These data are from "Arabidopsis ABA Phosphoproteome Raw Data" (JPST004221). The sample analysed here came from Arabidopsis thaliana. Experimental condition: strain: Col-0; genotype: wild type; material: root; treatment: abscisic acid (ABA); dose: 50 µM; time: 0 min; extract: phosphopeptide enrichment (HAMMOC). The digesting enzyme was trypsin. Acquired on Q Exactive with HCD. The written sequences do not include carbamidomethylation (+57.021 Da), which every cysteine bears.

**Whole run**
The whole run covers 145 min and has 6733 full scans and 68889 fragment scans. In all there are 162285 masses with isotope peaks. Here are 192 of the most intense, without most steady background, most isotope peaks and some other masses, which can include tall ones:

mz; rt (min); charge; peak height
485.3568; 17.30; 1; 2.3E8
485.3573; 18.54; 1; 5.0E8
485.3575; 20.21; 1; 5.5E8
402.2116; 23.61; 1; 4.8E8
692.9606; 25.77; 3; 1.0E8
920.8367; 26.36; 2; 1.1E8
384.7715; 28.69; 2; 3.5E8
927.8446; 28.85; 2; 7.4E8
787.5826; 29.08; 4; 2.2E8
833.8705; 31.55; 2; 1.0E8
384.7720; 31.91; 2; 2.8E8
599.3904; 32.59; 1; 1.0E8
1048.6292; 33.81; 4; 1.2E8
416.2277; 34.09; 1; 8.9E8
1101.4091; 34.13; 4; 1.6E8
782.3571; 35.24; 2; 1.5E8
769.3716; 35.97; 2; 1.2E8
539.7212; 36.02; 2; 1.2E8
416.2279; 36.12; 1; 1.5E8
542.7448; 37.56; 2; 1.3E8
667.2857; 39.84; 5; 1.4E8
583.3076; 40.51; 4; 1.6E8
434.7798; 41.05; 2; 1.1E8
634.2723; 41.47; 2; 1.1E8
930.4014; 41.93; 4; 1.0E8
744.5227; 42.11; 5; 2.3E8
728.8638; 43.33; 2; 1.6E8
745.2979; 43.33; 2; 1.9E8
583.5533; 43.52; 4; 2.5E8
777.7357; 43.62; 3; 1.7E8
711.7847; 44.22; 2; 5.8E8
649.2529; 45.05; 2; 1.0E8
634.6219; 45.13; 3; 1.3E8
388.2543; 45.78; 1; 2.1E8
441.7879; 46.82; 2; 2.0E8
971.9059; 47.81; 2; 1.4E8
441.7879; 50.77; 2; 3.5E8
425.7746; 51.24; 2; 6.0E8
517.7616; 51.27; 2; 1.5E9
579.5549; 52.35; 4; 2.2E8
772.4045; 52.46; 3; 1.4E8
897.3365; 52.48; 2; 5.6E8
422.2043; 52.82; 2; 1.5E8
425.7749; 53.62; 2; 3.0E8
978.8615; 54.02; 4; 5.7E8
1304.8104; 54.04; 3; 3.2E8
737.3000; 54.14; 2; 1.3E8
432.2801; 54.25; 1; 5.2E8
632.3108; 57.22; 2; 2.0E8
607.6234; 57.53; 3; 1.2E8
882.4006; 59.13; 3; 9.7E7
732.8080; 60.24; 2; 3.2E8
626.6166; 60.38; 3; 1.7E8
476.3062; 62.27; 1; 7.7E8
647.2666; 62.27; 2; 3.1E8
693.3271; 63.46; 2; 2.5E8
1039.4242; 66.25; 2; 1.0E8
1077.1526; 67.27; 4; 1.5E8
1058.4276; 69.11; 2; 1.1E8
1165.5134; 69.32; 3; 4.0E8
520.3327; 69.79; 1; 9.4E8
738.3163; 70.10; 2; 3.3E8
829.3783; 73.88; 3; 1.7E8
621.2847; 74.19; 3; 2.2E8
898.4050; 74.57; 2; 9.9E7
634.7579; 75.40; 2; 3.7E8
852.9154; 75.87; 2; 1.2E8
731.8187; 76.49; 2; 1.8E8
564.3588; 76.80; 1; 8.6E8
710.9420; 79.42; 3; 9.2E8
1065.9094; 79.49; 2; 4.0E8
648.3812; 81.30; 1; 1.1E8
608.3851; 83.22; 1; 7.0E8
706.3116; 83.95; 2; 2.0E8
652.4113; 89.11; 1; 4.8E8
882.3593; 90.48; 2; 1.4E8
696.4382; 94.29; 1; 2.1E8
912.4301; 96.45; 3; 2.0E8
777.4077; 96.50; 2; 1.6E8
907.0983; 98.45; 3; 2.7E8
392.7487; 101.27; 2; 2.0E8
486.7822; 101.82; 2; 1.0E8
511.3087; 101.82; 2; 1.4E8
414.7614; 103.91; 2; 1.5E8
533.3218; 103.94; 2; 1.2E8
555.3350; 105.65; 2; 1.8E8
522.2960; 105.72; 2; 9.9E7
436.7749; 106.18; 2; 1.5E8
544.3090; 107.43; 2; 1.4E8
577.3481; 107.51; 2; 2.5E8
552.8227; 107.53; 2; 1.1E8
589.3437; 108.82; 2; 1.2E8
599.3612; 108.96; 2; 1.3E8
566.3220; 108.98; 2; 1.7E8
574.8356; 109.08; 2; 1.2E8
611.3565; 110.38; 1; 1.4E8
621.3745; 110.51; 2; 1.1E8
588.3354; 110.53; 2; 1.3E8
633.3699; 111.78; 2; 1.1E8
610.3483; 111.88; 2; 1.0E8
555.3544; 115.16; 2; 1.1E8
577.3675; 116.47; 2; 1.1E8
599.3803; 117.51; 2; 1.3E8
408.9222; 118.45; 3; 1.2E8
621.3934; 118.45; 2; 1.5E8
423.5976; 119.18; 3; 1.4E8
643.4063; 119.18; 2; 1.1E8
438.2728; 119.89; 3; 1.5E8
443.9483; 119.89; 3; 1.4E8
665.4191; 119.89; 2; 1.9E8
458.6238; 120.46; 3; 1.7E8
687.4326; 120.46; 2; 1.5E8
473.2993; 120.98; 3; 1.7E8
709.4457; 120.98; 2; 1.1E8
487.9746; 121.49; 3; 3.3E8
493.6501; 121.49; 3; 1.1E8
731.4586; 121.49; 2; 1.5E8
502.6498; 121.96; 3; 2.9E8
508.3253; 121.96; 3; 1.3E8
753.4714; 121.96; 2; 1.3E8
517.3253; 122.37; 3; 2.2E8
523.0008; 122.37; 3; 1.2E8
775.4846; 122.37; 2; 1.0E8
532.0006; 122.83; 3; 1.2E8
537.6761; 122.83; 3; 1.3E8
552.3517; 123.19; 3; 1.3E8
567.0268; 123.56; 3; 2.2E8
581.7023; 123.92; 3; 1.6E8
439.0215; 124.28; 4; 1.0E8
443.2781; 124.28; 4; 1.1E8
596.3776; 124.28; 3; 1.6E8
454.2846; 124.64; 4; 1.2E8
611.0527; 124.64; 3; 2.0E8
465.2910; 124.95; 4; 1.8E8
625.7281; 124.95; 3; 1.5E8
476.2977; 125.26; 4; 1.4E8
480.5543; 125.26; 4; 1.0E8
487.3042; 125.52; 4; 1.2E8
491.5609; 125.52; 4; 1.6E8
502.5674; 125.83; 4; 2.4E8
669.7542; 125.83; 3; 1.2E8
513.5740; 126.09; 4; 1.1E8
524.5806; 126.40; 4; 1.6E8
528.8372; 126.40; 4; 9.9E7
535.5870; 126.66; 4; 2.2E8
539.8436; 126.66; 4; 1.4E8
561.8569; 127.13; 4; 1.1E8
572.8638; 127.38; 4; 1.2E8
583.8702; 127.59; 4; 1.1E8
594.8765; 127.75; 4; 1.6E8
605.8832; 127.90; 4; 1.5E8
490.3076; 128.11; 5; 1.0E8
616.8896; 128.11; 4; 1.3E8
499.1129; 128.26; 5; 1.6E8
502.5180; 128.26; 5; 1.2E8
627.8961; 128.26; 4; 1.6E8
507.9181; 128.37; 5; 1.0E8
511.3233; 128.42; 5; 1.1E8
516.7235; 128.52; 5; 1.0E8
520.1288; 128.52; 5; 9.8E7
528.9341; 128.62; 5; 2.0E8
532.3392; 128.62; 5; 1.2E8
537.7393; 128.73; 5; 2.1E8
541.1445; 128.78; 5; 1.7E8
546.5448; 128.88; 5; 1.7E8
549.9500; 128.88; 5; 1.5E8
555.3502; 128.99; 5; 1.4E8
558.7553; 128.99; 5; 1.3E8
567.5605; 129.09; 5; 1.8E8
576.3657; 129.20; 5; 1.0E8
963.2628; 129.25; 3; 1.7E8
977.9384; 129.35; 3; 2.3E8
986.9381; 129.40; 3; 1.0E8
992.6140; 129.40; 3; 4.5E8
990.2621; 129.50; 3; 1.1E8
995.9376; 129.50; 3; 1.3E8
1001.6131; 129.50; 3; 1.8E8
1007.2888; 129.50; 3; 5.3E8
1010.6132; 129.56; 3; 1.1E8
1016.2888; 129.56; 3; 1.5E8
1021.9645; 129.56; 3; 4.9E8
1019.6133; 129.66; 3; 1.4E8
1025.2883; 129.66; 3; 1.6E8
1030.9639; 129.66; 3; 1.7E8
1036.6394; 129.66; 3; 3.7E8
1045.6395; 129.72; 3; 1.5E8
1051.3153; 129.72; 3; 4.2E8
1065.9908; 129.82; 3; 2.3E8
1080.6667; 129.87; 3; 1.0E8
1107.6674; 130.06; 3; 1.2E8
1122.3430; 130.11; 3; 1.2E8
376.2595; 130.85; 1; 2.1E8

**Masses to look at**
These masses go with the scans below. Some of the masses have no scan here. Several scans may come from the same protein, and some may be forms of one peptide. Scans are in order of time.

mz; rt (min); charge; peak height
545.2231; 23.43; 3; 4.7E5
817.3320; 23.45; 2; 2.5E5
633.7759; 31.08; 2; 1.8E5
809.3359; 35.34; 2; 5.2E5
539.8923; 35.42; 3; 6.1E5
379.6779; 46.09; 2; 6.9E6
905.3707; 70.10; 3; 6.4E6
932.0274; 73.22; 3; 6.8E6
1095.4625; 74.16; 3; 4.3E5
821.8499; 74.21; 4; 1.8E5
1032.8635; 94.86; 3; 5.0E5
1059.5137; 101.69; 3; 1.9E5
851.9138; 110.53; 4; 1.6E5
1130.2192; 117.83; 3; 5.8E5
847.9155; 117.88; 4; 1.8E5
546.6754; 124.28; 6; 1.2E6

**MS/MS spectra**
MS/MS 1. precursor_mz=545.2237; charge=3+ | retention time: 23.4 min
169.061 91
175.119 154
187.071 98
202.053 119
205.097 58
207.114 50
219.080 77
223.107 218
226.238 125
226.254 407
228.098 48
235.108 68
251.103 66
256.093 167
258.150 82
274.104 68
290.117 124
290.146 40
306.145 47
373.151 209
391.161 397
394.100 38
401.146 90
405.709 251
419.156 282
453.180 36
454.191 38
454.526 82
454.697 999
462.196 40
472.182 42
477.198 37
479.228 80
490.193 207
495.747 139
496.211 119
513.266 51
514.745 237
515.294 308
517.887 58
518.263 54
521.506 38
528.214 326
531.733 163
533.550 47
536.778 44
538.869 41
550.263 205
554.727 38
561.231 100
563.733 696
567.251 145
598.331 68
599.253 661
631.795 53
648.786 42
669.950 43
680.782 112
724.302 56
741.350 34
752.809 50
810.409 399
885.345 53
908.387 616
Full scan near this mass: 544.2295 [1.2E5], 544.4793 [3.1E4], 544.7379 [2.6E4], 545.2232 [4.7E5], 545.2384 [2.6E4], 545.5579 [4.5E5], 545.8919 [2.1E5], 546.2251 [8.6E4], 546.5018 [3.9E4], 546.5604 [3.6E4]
Call: EGSYAAM[Oxidation]PDT[Phospho]PKDR
Match confidence: 99%
Protein: SWR1-complex protein 4 (SWC4, Q8VZL6)
Ions assigned:
175.12,y1
290.15,y2
515.29,y4
258.15,y4++
908.39,y7
454.70,y7++
528.21,y8++
563.73,y9++
599.25,y10++
680.78,y11++
454.19,y11+++
724.30,y12++
752.81,y13++
187.07,b2
274.10,b3
598.33,y5-H3PO4
810.41,y7-H3PO4
405.71,y7-H3PO4++
479.23,y8-H3PO4++
514.75,y9-H3PO4++
531.73,y9-CH4SO++
554.73,y9-H2O++
550.26,y10-H3PO4++
567.25,y10-CH4SO++
631.80,y11-H3PO4++
648.79,y11-CH4SO++
169.06,b2-H2O
256.09,b3-H2O
419.16,b4-H2O
490.19,b5-H2O
561.23,b6-H2O
207.11,internal YA-CO
219.08,internal AM[Oxidation]
223.11,internal SY-CO
235.11,internal YA
251.10,internal SY
290.12,internal AAM[Oxidation]
306.15,internal YAA
394.10,internal PDT[Phospho]
453.18,internal YAAM[Oxidation]

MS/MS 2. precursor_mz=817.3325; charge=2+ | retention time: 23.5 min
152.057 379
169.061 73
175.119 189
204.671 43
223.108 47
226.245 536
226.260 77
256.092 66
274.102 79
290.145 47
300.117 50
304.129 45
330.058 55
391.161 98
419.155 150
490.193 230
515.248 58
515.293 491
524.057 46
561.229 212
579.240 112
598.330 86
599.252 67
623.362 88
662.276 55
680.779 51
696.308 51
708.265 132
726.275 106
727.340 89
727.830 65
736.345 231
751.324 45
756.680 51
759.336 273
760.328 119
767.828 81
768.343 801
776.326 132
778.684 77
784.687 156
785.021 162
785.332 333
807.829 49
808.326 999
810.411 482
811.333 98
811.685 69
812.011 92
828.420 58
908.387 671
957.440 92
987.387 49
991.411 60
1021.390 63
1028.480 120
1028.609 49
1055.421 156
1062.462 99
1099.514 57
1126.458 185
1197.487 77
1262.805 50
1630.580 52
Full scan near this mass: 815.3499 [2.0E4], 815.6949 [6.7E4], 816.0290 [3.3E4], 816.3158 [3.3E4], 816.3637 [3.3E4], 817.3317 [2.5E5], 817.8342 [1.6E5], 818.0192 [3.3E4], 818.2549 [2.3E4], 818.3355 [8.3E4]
Same neutral mass as scan 1, at another charge and at about the same time. The peaks in common include scan 1's b3, y1, y2, y4, y7, y10++ and y11++.
Call: EGSYAAM[Oxidation]PDT[Phospho]PKDR
Match confidence: 99%
Protein: SWR1-complex protein 4 (SWC4, Q8VZL6)
Ions assigned:
175.12,y1
290.15,y2
515.29,y4
696.31,y5
811.33,y6
908.39,y7
1055.42,y8
1126.46,y9
1197.49,y10
599.25,y10++
680.78,y11++
274.10,b3
579.24,b6
726.28,b7
598.33,y5-H3PO4
810.41,y7-H3PO4
957.44,y8-H3PO4
1028.48,y9-H3PO4
1062.46,y9-CH4SO
1099.51,y10-H3PO4
169.06,b2-H2O
256.09,b3-H2O
419.16,b4-H2O
490.19,b5-H2O
561.23,b6-H2O
662.28,b7-CH4SO
708.27,b7-H2O
1021.39,b10-H3PO4
768.34,prec-H3PO4++
785.33,prec-CH4SO++
808.33,prec-H2O++

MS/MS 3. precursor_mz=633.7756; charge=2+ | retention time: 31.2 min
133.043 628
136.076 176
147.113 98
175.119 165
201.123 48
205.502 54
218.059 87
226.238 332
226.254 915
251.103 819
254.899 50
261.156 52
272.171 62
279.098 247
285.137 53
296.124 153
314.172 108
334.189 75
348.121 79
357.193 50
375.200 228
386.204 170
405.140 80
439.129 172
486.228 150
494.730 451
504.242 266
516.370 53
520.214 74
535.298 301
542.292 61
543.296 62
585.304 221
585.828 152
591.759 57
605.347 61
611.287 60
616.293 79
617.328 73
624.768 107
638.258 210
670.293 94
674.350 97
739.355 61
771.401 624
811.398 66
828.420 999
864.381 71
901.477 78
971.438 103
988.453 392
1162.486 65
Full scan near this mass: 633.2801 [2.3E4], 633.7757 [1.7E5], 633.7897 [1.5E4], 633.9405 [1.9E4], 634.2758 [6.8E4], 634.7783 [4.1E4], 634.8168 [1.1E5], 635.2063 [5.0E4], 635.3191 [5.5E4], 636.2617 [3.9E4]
Call: DYCGPGIENNK
Match confidence: 99%
Protein: hypothetical protein (At4g30060, A0A384KYE2)
Ions assigned:
147.11,y1
261.16,y2
375.20,y3
504.24,y4
617.33,y5
674.35,y6
771.40,y7
386.20,y7++
828.42,y8
988.45,y9
494.73,y9++
279.10,b2
439.13,b3
486.23,y4-H2O
811.40,y8-NH3
251.10,a2
624.77,prec-H2O++
218.06,internal CG
133.04,immonium C(cam)
136.08,immonium Y

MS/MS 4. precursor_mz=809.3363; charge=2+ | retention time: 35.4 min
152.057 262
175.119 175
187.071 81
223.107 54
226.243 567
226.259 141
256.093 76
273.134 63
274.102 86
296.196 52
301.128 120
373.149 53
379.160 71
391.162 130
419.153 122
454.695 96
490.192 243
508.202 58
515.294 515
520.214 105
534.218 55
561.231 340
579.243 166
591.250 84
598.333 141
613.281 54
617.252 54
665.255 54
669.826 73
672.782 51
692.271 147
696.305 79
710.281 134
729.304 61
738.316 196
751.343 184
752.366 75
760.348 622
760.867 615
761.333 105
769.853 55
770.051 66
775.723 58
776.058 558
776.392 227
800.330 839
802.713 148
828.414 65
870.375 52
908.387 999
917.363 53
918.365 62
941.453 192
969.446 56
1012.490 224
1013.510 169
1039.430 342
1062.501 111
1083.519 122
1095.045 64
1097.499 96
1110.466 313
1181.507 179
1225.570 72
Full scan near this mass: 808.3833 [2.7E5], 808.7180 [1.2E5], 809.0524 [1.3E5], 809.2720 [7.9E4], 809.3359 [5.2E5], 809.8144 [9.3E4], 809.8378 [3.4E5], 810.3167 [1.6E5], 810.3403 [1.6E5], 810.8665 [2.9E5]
Relative to scan 1, this peptide measures about 15.99 Da lighter. Shared peaks include that scan's b2, b3, y1, y4, y7 and y7++. Moved by the same mass, divided by the ion's charge: scan 1's y8++ to 520.21, y10++ to 591.25, y11++ to 672.78.
Call: EGSYAAMPDT[Phospho]PKDR
Match confidence: 99%
Protein: SWR1-complex protein 4 (SWC4, Q8VZL6)
Ions assigned:
175.12,y1
515.29,y4
696.31,y5
908.39,y7
454.70,y7++
1039.43,y8
520.21,y8++
1110.47,y9
1181.51,y10
591.25,y10++
672.78,y11++
187.07,b2
274.10,b3
508.20,b5
579.24,b6
710.28,b7
598.33,y5-H3PO4
941.45,y8-H3PO4
1012.49,y9-H3PO4
1083.52,y10-H3PO4
256.09,b3-H2O
419.15,b4-H2O
490.19,b5-H2O
561.23,b6-H2O
692.27,b7-H2O
760.35,prec-H3PO4++
800.33,prec-H2O++
379.16,internal GSYA

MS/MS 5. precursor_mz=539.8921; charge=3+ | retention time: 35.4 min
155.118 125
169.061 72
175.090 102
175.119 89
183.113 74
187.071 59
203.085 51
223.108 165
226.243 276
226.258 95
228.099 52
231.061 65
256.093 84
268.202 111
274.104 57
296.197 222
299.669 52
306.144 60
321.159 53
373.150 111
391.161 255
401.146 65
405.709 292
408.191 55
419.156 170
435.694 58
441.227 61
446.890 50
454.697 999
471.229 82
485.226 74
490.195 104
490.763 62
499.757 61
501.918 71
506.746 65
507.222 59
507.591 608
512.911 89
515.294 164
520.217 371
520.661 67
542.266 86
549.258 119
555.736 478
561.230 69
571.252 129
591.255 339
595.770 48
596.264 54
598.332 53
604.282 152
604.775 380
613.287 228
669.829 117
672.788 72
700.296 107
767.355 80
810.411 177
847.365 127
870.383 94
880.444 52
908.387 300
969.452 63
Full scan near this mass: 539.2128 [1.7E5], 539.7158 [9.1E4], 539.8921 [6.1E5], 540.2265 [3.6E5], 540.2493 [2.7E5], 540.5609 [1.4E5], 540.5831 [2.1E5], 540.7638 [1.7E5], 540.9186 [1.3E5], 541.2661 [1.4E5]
Same neutral mass as scan 4, at another charge and at about the same time. Shared peaks include that scan's b3, y1, y4, y7, y7++, y8++, y10++ and y11++.
Call: EGSYAAMPDT[Phospho]PKDR
Match confidence: 99%
Protein: SWR1-complex protein 4 (SWC4, Q8VZL6)
Ions assigned:
175.12,y1
515.29,y4
908.39,y7
454.70,y7++
520.22,y8++
555.74,y9++
591.26,y10++
672.79,y11++
187.07,b2
274.10,b3
598.33,y5-H3PO4
299.67,y5-H3PO4++
810.41,y7-H3PO4
405.71,y7-H3PO4++
471.23,y8-H3PO4++
506.75,y9-H3PO4++
542.27,y10-H3PO4++
169.06,b2-H2O
256.09,b3-H2O
419.16,b4-H2O
490.20,b5-H2O
561.23,b6-H2O
175.09,internal AM-CO
203.09,internal AM
306.14,internal YAA

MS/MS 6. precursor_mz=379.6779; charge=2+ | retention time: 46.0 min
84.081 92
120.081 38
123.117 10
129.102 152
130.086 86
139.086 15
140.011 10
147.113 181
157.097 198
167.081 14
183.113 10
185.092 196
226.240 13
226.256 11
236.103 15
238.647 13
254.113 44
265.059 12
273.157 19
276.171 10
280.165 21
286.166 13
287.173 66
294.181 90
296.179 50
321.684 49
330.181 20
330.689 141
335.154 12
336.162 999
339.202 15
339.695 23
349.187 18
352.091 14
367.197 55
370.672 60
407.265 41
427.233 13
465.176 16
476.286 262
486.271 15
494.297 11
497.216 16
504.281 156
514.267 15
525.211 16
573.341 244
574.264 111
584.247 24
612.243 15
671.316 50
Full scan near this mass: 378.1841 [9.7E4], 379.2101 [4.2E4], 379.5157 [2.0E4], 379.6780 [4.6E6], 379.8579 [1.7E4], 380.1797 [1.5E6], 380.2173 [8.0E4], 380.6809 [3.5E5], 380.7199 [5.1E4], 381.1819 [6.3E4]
Call: no reliable match

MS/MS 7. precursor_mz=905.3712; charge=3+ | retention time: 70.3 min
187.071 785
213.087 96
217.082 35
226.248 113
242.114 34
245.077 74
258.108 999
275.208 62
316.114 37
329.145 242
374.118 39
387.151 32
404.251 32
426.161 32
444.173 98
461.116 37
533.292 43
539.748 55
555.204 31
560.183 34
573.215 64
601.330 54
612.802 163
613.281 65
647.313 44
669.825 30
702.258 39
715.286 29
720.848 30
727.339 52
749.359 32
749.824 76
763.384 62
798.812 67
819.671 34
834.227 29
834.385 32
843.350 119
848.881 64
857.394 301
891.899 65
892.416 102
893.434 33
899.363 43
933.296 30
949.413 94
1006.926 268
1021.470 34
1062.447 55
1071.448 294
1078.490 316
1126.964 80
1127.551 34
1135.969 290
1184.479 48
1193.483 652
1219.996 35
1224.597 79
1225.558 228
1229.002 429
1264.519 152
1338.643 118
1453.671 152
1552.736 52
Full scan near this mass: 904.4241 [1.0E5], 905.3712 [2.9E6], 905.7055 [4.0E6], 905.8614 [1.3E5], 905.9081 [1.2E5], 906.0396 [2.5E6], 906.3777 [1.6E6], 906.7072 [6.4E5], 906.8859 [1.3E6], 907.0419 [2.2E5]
Call: DAAADEEDDDDVDLFGEETEEEKK
Match confidence: 99%
Protein: Elongation factor 1-delta 1 (At1g30230, P48006)
Ions assigned:
275.21,y2
404.25,y3
533.29,y4
763.38,y6
1021.47,y8
1078.49,y9
539.75,y9++
1225.56,y10
613.28,y10++
1338.64,y11
669.83,y11++
1453.67,y12
727.34,y12++
1552.74,y13
834.39,y14++
891.90,y15++
949.41,y16++
1006.93,y17++
1071.45,y18++
1135.97,y19++
1193.48,y20++
1229.00,y21++
819.67,y21+++
1264.52,y22++
843.35,y22+++
187.07,b2
258.11,b3
329.15,b4
444.17,b5
573.22,b6
702.26,b7
1062.45,y18-H2O++
1126.96,y19-H2O++
1184.48,y20-H2O++
1220.00,y21-H2O++
426.16,b5-H2O
555.20,b6-H2O
899.36,prec-H2O+++
217.08,internal DE-CO
245.08,internal DE
316.11,internal ADE
374.12,internal DEE
387.15,internal AADE
461.12,internal DDDD

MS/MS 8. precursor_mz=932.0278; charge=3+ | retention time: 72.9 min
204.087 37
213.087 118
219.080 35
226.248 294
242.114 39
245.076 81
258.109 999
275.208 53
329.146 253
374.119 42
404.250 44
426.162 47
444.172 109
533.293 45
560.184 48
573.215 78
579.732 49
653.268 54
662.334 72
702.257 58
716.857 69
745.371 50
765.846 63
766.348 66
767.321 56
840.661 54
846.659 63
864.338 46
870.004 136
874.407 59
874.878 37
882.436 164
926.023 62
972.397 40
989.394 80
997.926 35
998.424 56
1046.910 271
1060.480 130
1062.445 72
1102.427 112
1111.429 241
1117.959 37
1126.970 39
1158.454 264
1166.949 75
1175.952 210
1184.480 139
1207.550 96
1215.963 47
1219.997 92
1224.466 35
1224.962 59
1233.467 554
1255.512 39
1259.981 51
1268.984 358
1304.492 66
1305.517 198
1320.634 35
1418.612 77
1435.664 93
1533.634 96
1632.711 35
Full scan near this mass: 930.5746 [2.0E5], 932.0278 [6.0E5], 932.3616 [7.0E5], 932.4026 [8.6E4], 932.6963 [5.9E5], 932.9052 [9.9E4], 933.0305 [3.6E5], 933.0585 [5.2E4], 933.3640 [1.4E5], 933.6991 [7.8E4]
Compared with scan 7, this peptide measures about 79.97 Da heavier. The peaks in common include scan 7's b3, b4, b5, b6, b7, y2, y3 and y4. Moved by the same mass, divided by the ion's charge: that scan's y9 to 1158.45, y9++ to 579.73, y10 to 1305.52, y10++ to 653.27, y11 to 1418.61.
Call: DAAADEEDDDDVDLFGEET[Phospho]EEEKK
Match confidence: 99%
Protein: Elongation factor 1-delta 1 (At1g30230, P48006)
Ions assigned:
275.21,y2
404.25,y3
533.29,y4
662.33,y5
972.40,y7
1158.45,y9
579.73,y9++
1305.52,y10
653.27,y10++
1418.61,y11
1533.63,y12
767.32,y12++
1632.71,y13
989.39,y16++
1046.91,y17++
1111.43,y18++
1175.95,y19++
1233.47,y20++
1268.98,y21++
1304.49,y22++
870.00,y22+++
258.11,b3
329.15,b4
444.17,b5
573.22,b6
702.26,b7
745.37,y6-H3PO4
874.41,y7-H3PO4
1060.48,y9-H3PO4
1207.55,y10-H3PO4
1320.63,y11-H3PO4
1435.66,y12-H3PO4
997.93,y17-H3PO4++
1062.45,y18-H3PO4++
1102.43,y18-H2O++
1126.97,y19-H3PO4++
1166.95,y19-H2O++
1184.48,y20-H3PO4++
1224.47,y20-H2O++
1224.96,y20-NH3++
1220.00,y21-H3PO4++
1259.98,y21-H2O++
1255.51,y22-H3PO4++
426.16,b5-H2O
926.02,prec-H2O+++
245.08,internal DE
374.12,internal DEE
998.42,y17-H3PO4++ iso1

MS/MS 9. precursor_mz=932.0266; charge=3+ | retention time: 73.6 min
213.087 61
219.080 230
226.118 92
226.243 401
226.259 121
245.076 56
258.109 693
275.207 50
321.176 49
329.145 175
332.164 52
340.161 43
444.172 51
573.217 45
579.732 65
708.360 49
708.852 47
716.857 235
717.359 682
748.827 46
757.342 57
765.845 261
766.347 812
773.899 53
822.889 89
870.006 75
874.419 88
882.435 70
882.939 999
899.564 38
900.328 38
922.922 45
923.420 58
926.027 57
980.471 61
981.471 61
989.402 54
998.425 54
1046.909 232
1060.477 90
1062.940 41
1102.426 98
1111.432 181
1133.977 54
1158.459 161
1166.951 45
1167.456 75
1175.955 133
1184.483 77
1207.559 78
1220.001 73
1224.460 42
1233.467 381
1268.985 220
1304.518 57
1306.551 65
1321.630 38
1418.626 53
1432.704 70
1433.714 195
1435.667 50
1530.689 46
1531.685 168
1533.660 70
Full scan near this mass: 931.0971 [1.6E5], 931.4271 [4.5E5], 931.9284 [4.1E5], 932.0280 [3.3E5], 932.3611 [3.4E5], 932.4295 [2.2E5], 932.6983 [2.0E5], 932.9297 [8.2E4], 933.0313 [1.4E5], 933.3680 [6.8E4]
The same precursor as scan 8. The peaks in common include that scan's y16++, y17++, y18++, y19++, y20++, y21++, y22++ and y22+++.
Call: DAAADEEDDDDVDLFGEET[Phospho]EEEKK
Match confidence: 99%
Protein: Elongation factor 1-delta 1 (At1g30230, P48006)
Ions assigned:
275.21,y2
1158.46,y9
579.73,y9++
989.40,y16++
1046.91,y17++
1111.43,y18++
1175.96,y19++
1233.47,y20++
1268.99,y21++
1304.52,y22++
870.01,y22+++
258.11,b3
329.15,b4
444.17,b5
573.22,b6
874.42,y7-H3PO4
1060.48,y9-H3PO4
1207.56,y10-H3PO4
1435.67,y12-H3PO4
1102.43,y18-H2O++
1166.95,y19-H2O++
1184.48,y20-H3PO4++
1224.46,y20-H2O++
1220.00,y21-H3PO4++
926.03,prec-H2O+++
1167.46,y19-H2O++ iso1

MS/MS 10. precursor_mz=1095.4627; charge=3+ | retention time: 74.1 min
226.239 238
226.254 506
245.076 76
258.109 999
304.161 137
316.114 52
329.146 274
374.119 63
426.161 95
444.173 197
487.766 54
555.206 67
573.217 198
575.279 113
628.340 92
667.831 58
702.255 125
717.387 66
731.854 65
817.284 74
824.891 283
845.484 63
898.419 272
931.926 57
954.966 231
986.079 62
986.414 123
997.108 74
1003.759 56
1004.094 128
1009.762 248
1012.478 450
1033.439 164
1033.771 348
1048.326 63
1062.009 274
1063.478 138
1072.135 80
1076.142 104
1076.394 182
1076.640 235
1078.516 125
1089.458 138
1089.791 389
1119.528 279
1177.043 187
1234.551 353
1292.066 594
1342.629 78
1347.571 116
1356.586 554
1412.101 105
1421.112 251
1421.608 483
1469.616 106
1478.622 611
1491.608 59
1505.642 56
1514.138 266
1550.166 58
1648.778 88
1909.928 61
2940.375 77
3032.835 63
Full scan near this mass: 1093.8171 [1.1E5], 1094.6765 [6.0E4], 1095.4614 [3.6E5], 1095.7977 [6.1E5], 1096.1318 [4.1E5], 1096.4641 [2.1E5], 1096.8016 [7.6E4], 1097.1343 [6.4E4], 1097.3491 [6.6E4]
Relative to scan 7, this peptide measures about 570.27 Da heavier. Recurring here: that scan's b3, b4, b5, b6 and b7. Shifted by that mass, divided by the ion's charge: that scan's y2 to 845.48 (y7 here), y9 to 1648.78 (y14 here), y9++ to 824.89 (y14++ here), y10++ to 898.42 (y15++ here), y11++ to 954.97 (y16++ here).
Call: DAAADEEDDDDVDLFGEETEEEKK[Methyl]AAEER
Match confidence: 85%
Other possibilities: something unlisted - 15%
Protein: Elongation factor 1-delta 1 (At1g30230, P48006)
Ions assigned:
304.16,y2
575.28,y5
717.39,y6
845.48,y7
487.77,y8++
731.85,y12++
1648.78,y14
824.89,y14++
898.42,y15++
954.97,y16++
1012.48,y17++
1062.01,y18++
1119.53,y19++
1177.04,y20++
1234.55,y21++
1292.07,y22++
1356.59,y23++
1421.11,y24++
1478.62,y25++
1514.14,y26++
1009.76,y26+++
1033.44,y27+++
258.11,b3
329.15,b4
444.17,b5
573.22,b6
702.26,b7
817.28,b8
1347.57,y23-H2O++
1412.10,y24-H2O++
1469.62,y25-H2O++
1505.64,y26-NH3++
426.16,b5-H2O
555.21,b6-H2O
1089.46,prec-H2O+++
1089.79,prec-NH3+++
245.08,internal DE
316.11,internal ADE
374.12,internal DEE
1033.77,y27+++ iso1
1421.61,y24++ iso1

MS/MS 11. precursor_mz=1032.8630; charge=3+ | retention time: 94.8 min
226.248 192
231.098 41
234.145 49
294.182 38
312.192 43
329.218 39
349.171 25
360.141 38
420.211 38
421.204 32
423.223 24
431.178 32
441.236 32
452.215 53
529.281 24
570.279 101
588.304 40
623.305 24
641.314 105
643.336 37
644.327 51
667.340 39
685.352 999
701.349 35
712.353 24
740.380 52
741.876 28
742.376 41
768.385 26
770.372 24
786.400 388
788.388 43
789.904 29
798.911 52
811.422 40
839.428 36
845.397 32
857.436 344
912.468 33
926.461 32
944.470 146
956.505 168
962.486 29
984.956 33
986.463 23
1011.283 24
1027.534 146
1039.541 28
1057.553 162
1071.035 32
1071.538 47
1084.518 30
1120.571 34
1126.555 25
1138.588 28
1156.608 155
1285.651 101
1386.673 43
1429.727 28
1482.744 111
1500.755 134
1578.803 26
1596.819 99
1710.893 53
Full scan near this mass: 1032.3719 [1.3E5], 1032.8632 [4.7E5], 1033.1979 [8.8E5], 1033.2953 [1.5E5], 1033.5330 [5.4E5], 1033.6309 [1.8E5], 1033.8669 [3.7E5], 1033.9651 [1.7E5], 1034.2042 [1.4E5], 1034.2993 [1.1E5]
Call: ISGVSAEGSGVIVEGSAPITEEAVATPPAADSK
Match confidence: 99%
Protein: Elongation factor 1-delta 1 (At1g30230, P48006)
Ions assigned:
234.15,y2
349.17,y3
420.21,y4
588.30,y6
685.35,y7
786.40,y8
857.44,y9
956.51,y10
1027.53,y11
1386.67,y14
1596.82,y16
798.91,y16++
644.33,b7
701.35,b8
788.39,b9
845.40,b10
944.47,b11
1057.55,b12
1156.61,b13
1285.65,b14
1429.73,b16
1500.76,b17
1710.89,b19
667.34,y7-H2O
768.39,y8-H2O
839.43,y9-H2O
741.88,y15-NH3++
1578.80,y16-H2O
789.90,y16-H2O++
770.37,b9-H2O
926.46,b11-H2O
1039.54,b12-H2O
1482.74,b17-H2O
231.10,internal TE
294.18,internal PIT-H2O
312.19,internal PIT
360.14,internal TEE
431.18,internal TEEA
441.24,internal PITE
452.22,internal PPAAD
570.28,internal PITEE
641.31,internal PITEEA
742.38,y15-NH3++ iso1

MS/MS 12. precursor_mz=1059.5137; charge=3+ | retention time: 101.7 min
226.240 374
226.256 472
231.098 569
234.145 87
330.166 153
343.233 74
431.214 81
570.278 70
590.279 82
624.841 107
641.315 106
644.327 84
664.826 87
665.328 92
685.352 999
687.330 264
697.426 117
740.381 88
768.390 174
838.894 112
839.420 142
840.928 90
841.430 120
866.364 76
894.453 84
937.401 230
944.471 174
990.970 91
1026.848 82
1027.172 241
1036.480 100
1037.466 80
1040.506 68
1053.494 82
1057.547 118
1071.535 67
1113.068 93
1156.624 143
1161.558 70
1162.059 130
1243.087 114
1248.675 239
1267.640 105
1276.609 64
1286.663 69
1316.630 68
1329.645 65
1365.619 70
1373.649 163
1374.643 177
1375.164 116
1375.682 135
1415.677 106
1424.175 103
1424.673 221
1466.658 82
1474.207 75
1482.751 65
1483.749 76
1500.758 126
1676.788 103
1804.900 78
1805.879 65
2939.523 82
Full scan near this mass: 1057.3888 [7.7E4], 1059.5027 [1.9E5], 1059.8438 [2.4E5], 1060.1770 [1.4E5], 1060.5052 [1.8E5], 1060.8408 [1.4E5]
Compared with scan 11, this peptide measures about 79.95 Da heavier. Shared peaks include that scan's b7, b11, b12, b13, b17, y2 and y7. Shifted by that mass, divided by the ion's charge: that scan's y8 to 866.36, y9 to 937.40, y10 to 1036.48, y16 to 1676.79, y16++ to 838.89.
Call: ISGVSAEGSGVIVEGSAPITEEAVAT[Phospho]PPAADSK
Match confidence: 90%
Protein: Elongation factor 1-delta 1 (At1g30230, P48006)
Ions assigned:
234.15,y2
685.35,y7
866.36,y8
937.40,y9
1036.48,y10
1365.62,y13
1466.66,y14
1676.79,y16
838.89,y16++
644.33,b7
944.47,b11
1057.55,b12
1156.62,b13
1500.76,b17
768.39,y8-H3PO4
839.42,y9-H3PO4
1267.64,b14-H2O
1482.75,b17-H2O
1026.85,prec-H3PO4+++
1053.49,prec-H2O+++
570.28,internal PITEE
641.32,internal PITEEA
1483.75,b17-H2O iso1

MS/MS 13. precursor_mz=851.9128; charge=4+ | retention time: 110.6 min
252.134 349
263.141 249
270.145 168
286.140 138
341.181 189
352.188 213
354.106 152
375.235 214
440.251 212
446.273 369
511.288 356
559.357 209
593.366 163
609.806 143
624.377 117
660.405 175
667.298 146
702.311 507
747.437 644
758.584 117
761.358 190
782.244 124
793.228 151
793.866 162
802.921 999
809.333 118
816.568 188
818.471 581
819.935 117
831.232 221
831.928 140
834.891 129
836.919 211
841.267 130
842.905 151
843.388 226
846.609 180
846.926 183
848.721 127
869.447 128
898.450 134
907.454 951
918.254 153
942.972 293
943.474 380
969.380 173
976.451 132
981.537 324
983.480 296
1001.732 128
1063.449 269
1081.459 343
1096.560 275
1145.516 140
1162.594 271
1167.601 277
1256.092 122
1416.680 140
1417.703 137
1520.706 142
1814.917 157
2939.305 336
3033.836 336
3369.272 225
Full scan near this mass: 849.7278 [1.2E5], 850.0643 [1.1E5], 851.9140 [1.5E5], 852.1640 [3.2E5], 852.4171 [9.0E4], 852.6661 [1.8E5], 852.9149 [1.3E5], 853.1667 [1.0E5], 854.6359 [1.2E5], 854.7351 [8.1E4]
Call: SVS[Phospho]PTSNSQLPATAVAPSTLTM[Oxidation]ADYASTLASLR
Match confidence: 65%
Other possibilities: S[Phospho]VSPTSNSQLPATAVAPSTLTM[Oxidation]ADYASTLASLR - 15%; something unlisted - 20%
Localization is not certain.
Protein: SWR1-complex protein 4 (SWC4, Q8VZL6), if the peptide is right
Ions assigned for the leading candidate:
375.24,y3
446.27,y4
559.36,y5
660.41,y6
747.44,y7
818.47,y8
981.54,y9
1096.56,y10
1167.60,y11
907.45,y17++
942.97,y18++
1162.59,y23++
354.11,b3
1081.46,b10
1520.71,b15
898.45,y17-H2O++
983.48,b10-H3PO4
1063.45,b10-H2O
252.13,internal PAT-H2O
270.15,internal PAT
286.14,internal PTS
341.18,internal PATA
440.25,internal PATAV
511.29,internal PATAVA
943.47,y18++ iso1

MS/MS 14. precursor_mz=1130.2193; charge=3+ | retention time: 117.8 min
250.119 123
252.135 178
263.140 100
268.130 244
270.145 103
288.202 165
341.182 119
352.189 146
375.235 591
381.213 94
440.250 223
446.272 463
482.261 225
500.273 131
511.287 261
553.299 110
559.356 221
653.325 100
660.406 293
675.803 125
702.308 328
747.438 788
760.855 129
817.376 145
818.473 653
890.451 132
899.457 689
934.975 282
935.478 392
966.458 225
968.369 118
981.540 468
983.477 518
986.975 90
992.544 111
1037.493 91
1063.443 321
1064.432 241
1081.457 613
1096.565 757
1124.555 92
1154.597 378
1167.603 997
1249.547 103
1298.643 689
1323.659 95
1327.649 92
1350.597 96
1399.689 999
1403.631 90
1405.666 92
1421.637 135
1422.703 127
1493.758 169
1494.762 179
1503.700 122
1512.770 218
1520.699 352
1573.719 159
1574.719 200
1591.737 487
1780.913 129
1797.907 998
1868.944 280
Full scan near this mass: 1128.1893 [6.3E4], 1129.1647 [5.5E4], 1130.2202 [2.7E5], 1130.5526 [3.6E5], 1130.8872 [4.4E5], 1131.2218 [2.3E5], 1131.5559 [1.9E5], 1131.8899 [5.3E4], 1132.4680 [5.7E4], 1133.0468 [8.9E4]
Call: SVS[Phospho]PTSNSQLPATAVAPSTLTMADYASTLASLR
Match confidence: 40%
Other possibilities: S[Phospho]VSPTSNSQLPATAVAPSTLTMADYASTLASLR - 25%; SVSPTSNS[Phospho]QLPATAVAPSTLTMADYASTLASLR - 15%; SVSPTS[Phospho]NSQLPATAVAPSTLTMADYASTLASLR - 10%
Localization is not certain.
Protein: SWR1-complex protein 4 (SWC4, Q8VZL6)
Ions assigned for the leading candidate:
288.20,y2
375.24,y3
446.27,y4
559.36,y5
660.41,y6
747.44,y7
818.47,y8
981.54,y9
1096.57,y10
1167.60,y11
1298.64,y12
1399.69,y13
1512.77,y14
1797.91,y17
899.46,y17++
1868.94,y18
934.98,y18++
1154.60,y23++
968.37,b9
1081.46,b10
1249.55,b12
1350.60,b13
1421.64,b14
1520.70,b15
1591.74,b16
1494.76,y14-H2O
890.45,y17-H2O++
983.48,b10-H3PO4
1063.44,b10-H2O
1064.43,b10-NH3
1323.66,b14-H3PO4
1403.63,b14-H2O
1493.76,b16-H3PO4
1573.72,b16-H2O
1574.72,b16-NH3
252.14,internal PAT-H2O
270.15,internal PAT
341.18,internal PATA
440.25,internal PATAV
500.27,internal PSTLT
511.29,internal PATAVA
935.48,y18++ iso1

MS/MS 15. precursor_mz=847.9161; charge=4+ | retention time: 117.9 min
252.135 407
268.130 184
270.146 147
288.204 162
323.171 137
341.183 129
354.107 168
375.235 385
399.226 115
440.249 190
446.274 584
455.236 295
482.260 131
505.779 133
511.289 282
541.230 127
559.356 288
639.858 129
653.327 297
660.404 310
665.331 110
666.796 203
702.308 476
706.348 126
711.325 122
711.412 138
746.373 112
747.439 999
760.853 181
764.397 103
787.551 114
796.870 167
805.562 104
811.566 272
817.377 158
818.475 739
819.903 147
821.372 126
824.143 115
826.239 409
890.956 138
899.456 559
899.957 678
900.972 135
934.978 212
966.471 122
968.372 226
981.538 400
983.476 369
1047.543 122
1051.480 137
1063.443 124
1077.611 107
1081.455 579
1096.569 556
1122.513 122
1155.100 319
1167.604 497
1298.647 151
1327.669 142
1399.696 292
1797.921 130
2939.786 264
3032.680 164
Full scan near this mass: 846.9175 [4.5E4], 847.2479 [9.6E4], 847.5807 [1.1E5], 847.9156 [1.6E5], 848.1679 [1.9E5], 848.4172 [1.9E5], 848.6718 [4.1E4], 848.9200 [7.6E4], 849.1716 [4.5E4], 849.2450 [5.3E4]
Call: SVS[Phospho]PTSNSQLPATAVAPSTLTMADYASTLASLR
Match confidence: 65%
Other possibilities: S[Phospho]VSPTSNSQLPATAVAPSTLTMADYASTLASLR - 25%
Localization is not certain.
Protein: SWR1-complex protein 4 (SWC4, Q8VZL6)
Ions assigned for the leading candidate:
288.20,y2
375.24,y3
446.27,y4
559.36,y5
660.40,y6
747.44,y7
818.48,y8
981.54,y9
1096.57,y10
1167.60,y11
1298.65,y12
1399.70,y13
1797.92,y17
899.46,y17++
934.98,y18++
354.11,b3
968.37,b9
1081.46,b10
482.26,y9-H2O++
890.96,y17-NH3++
983.48,b10-H3PO4
1063.44,b10-H2O
252.14,internal PAT-H2O
270.15,internal PAT
341.18,internal PATA
399.23,internal PSTL
440.25,internal PATAV
511.29,internal PATAVA
899.96,y17++ iso1

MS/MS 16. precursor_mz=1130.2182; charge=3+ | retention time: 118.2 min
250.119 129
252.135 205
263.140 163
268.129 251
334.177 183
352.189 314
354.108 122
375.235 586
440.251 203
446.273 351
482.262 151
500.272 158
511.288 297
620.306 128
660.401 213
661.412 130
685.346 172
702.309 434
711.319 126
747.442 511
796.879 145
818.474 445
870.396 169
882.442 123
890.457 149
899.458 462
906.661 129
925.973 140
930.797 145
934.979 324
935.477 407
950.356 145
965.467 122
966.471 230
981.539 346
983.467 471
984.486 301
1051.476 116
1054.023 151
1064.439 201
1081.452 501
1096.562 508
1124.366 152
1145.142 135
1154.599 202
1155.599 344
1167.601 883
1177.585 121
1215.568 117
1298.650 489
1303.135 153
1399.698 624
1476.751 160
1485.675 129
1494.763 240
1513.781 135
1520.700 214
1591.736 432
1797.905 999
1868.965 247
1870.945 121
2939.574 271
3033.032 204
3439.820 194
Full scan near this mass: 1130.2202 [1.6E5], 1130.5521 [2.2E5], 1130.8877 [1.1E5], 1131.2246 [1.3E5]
Call: SVS[Phospho]PTSNSQLPATAVAPSTLTMADYASTLASLR
Match confidence: 55%
Other possibilities: S[Phospho]VSPTSNSQLPATAVAPSTLTMADYASTLASLR - 25%; something unlisted - 20%
Localization is not certain.
Protein: SWR1-complex protein 4 (SWC4, Q8VZL6)
Ions assigned for the leading candidate:
375.24,y3
446.27,y4
660.40,y6
747.44,y7
818.47,y8
981.54,y9
1096.56,y10
1167.60,y11
1298.65,y12
1399.70,y13
1797.91,y17
899.46,y17++
1868.97,y18
934.98,y18++
1154.60,y23++
354.11,b3
1081.45,b10
1520.70,b15
1591.74,b16
482.26,y9-H2O++
1494.76,y14-H2O
890.46,y17-H2O++
925.97,y18-H2O++
870.40,b9-H3PO4
950.36,b9-H2O
983.47,b10-H3PO4
1064.44,b10-NH3
440.25,internal PATAV
500.27,internal PSTLT
511.29,internal PATAVA
935.48,y18++ iso1

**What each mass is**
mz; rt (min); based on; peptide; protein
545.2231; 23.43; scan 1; EGSYAAM[Oxidation]PDT[Phospho]PKDR; SWC4
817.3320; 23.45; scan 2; EGSYAAM[Oxidation]PDT[Phospho]PKDR; SWC4
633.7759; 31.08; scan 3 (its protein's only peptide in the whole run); DYCGPGIENNK; hypothetical protein (A0A384KYE2) (rests on one peptide)
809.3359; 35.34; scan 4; EGSYAAMPDT[Phospho]PKDR; SWC4
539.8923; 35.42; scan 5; EGSYAAMPDT[Phospho]PKDR; SWC4
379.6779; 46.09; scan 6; no label; -
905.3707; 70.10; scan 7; DAAADEEDDDDVDLFGEETEEEKK; At1g30230
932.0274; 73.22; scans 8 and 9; DAAADEEDDDDVDLFGEET[Phospho]EEEKK; At1g30230
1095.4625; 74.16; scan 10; DAAADEEDDDDVDLFGEETEEEKK[Methyl]AAEER; At1g30230
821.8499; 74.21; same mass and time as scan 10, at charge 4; DAAADEEDDDDVDLFGEETEEEKK[Methyl]AAEER; At1g30230
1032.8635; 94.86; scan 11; ISGVSAEGSGVIVEGSAPITEEAVATPPAADSK; At1g30230
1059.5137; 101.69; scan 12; ISGVSAEGSGVIVEGSAPITEEAVAT[Phospho]PPAADSK; At1g30230
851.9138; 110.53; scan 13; SVS[Phospho]PTSNSQLPATAVAPSTLTM[Oxidation]ADYASTLASLR (uncertain); SWC4, if the peptide is right
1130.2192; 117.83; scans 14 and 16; SVS[Phospho]PTSNSQLPATAVAPSTLTMADYASTLASLR (site uncertain); SWC4
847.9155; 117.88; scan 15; SVS[Phospho]PTSNSQLPATAVAPSTLTMADYASTLASLR (site uncertain); SWC4
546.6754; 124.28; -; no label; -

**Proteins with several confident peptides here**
- Scans 1, 2, 4, 5, 14, 15 and 16: 2 peptides of SWR1-complex protein 4 (SWC4, Q8VZL6). These scans cover residues 267-299 and 382-395 of its 441 residues. Scan 13 may belong here too.
- Scans 7, 8, 9, 10, 11 and 12: 3 peptides of Elongation factor 1-delta 1 (At1g30230, P48006). These scans cover residues 66-127 of its 231 residues.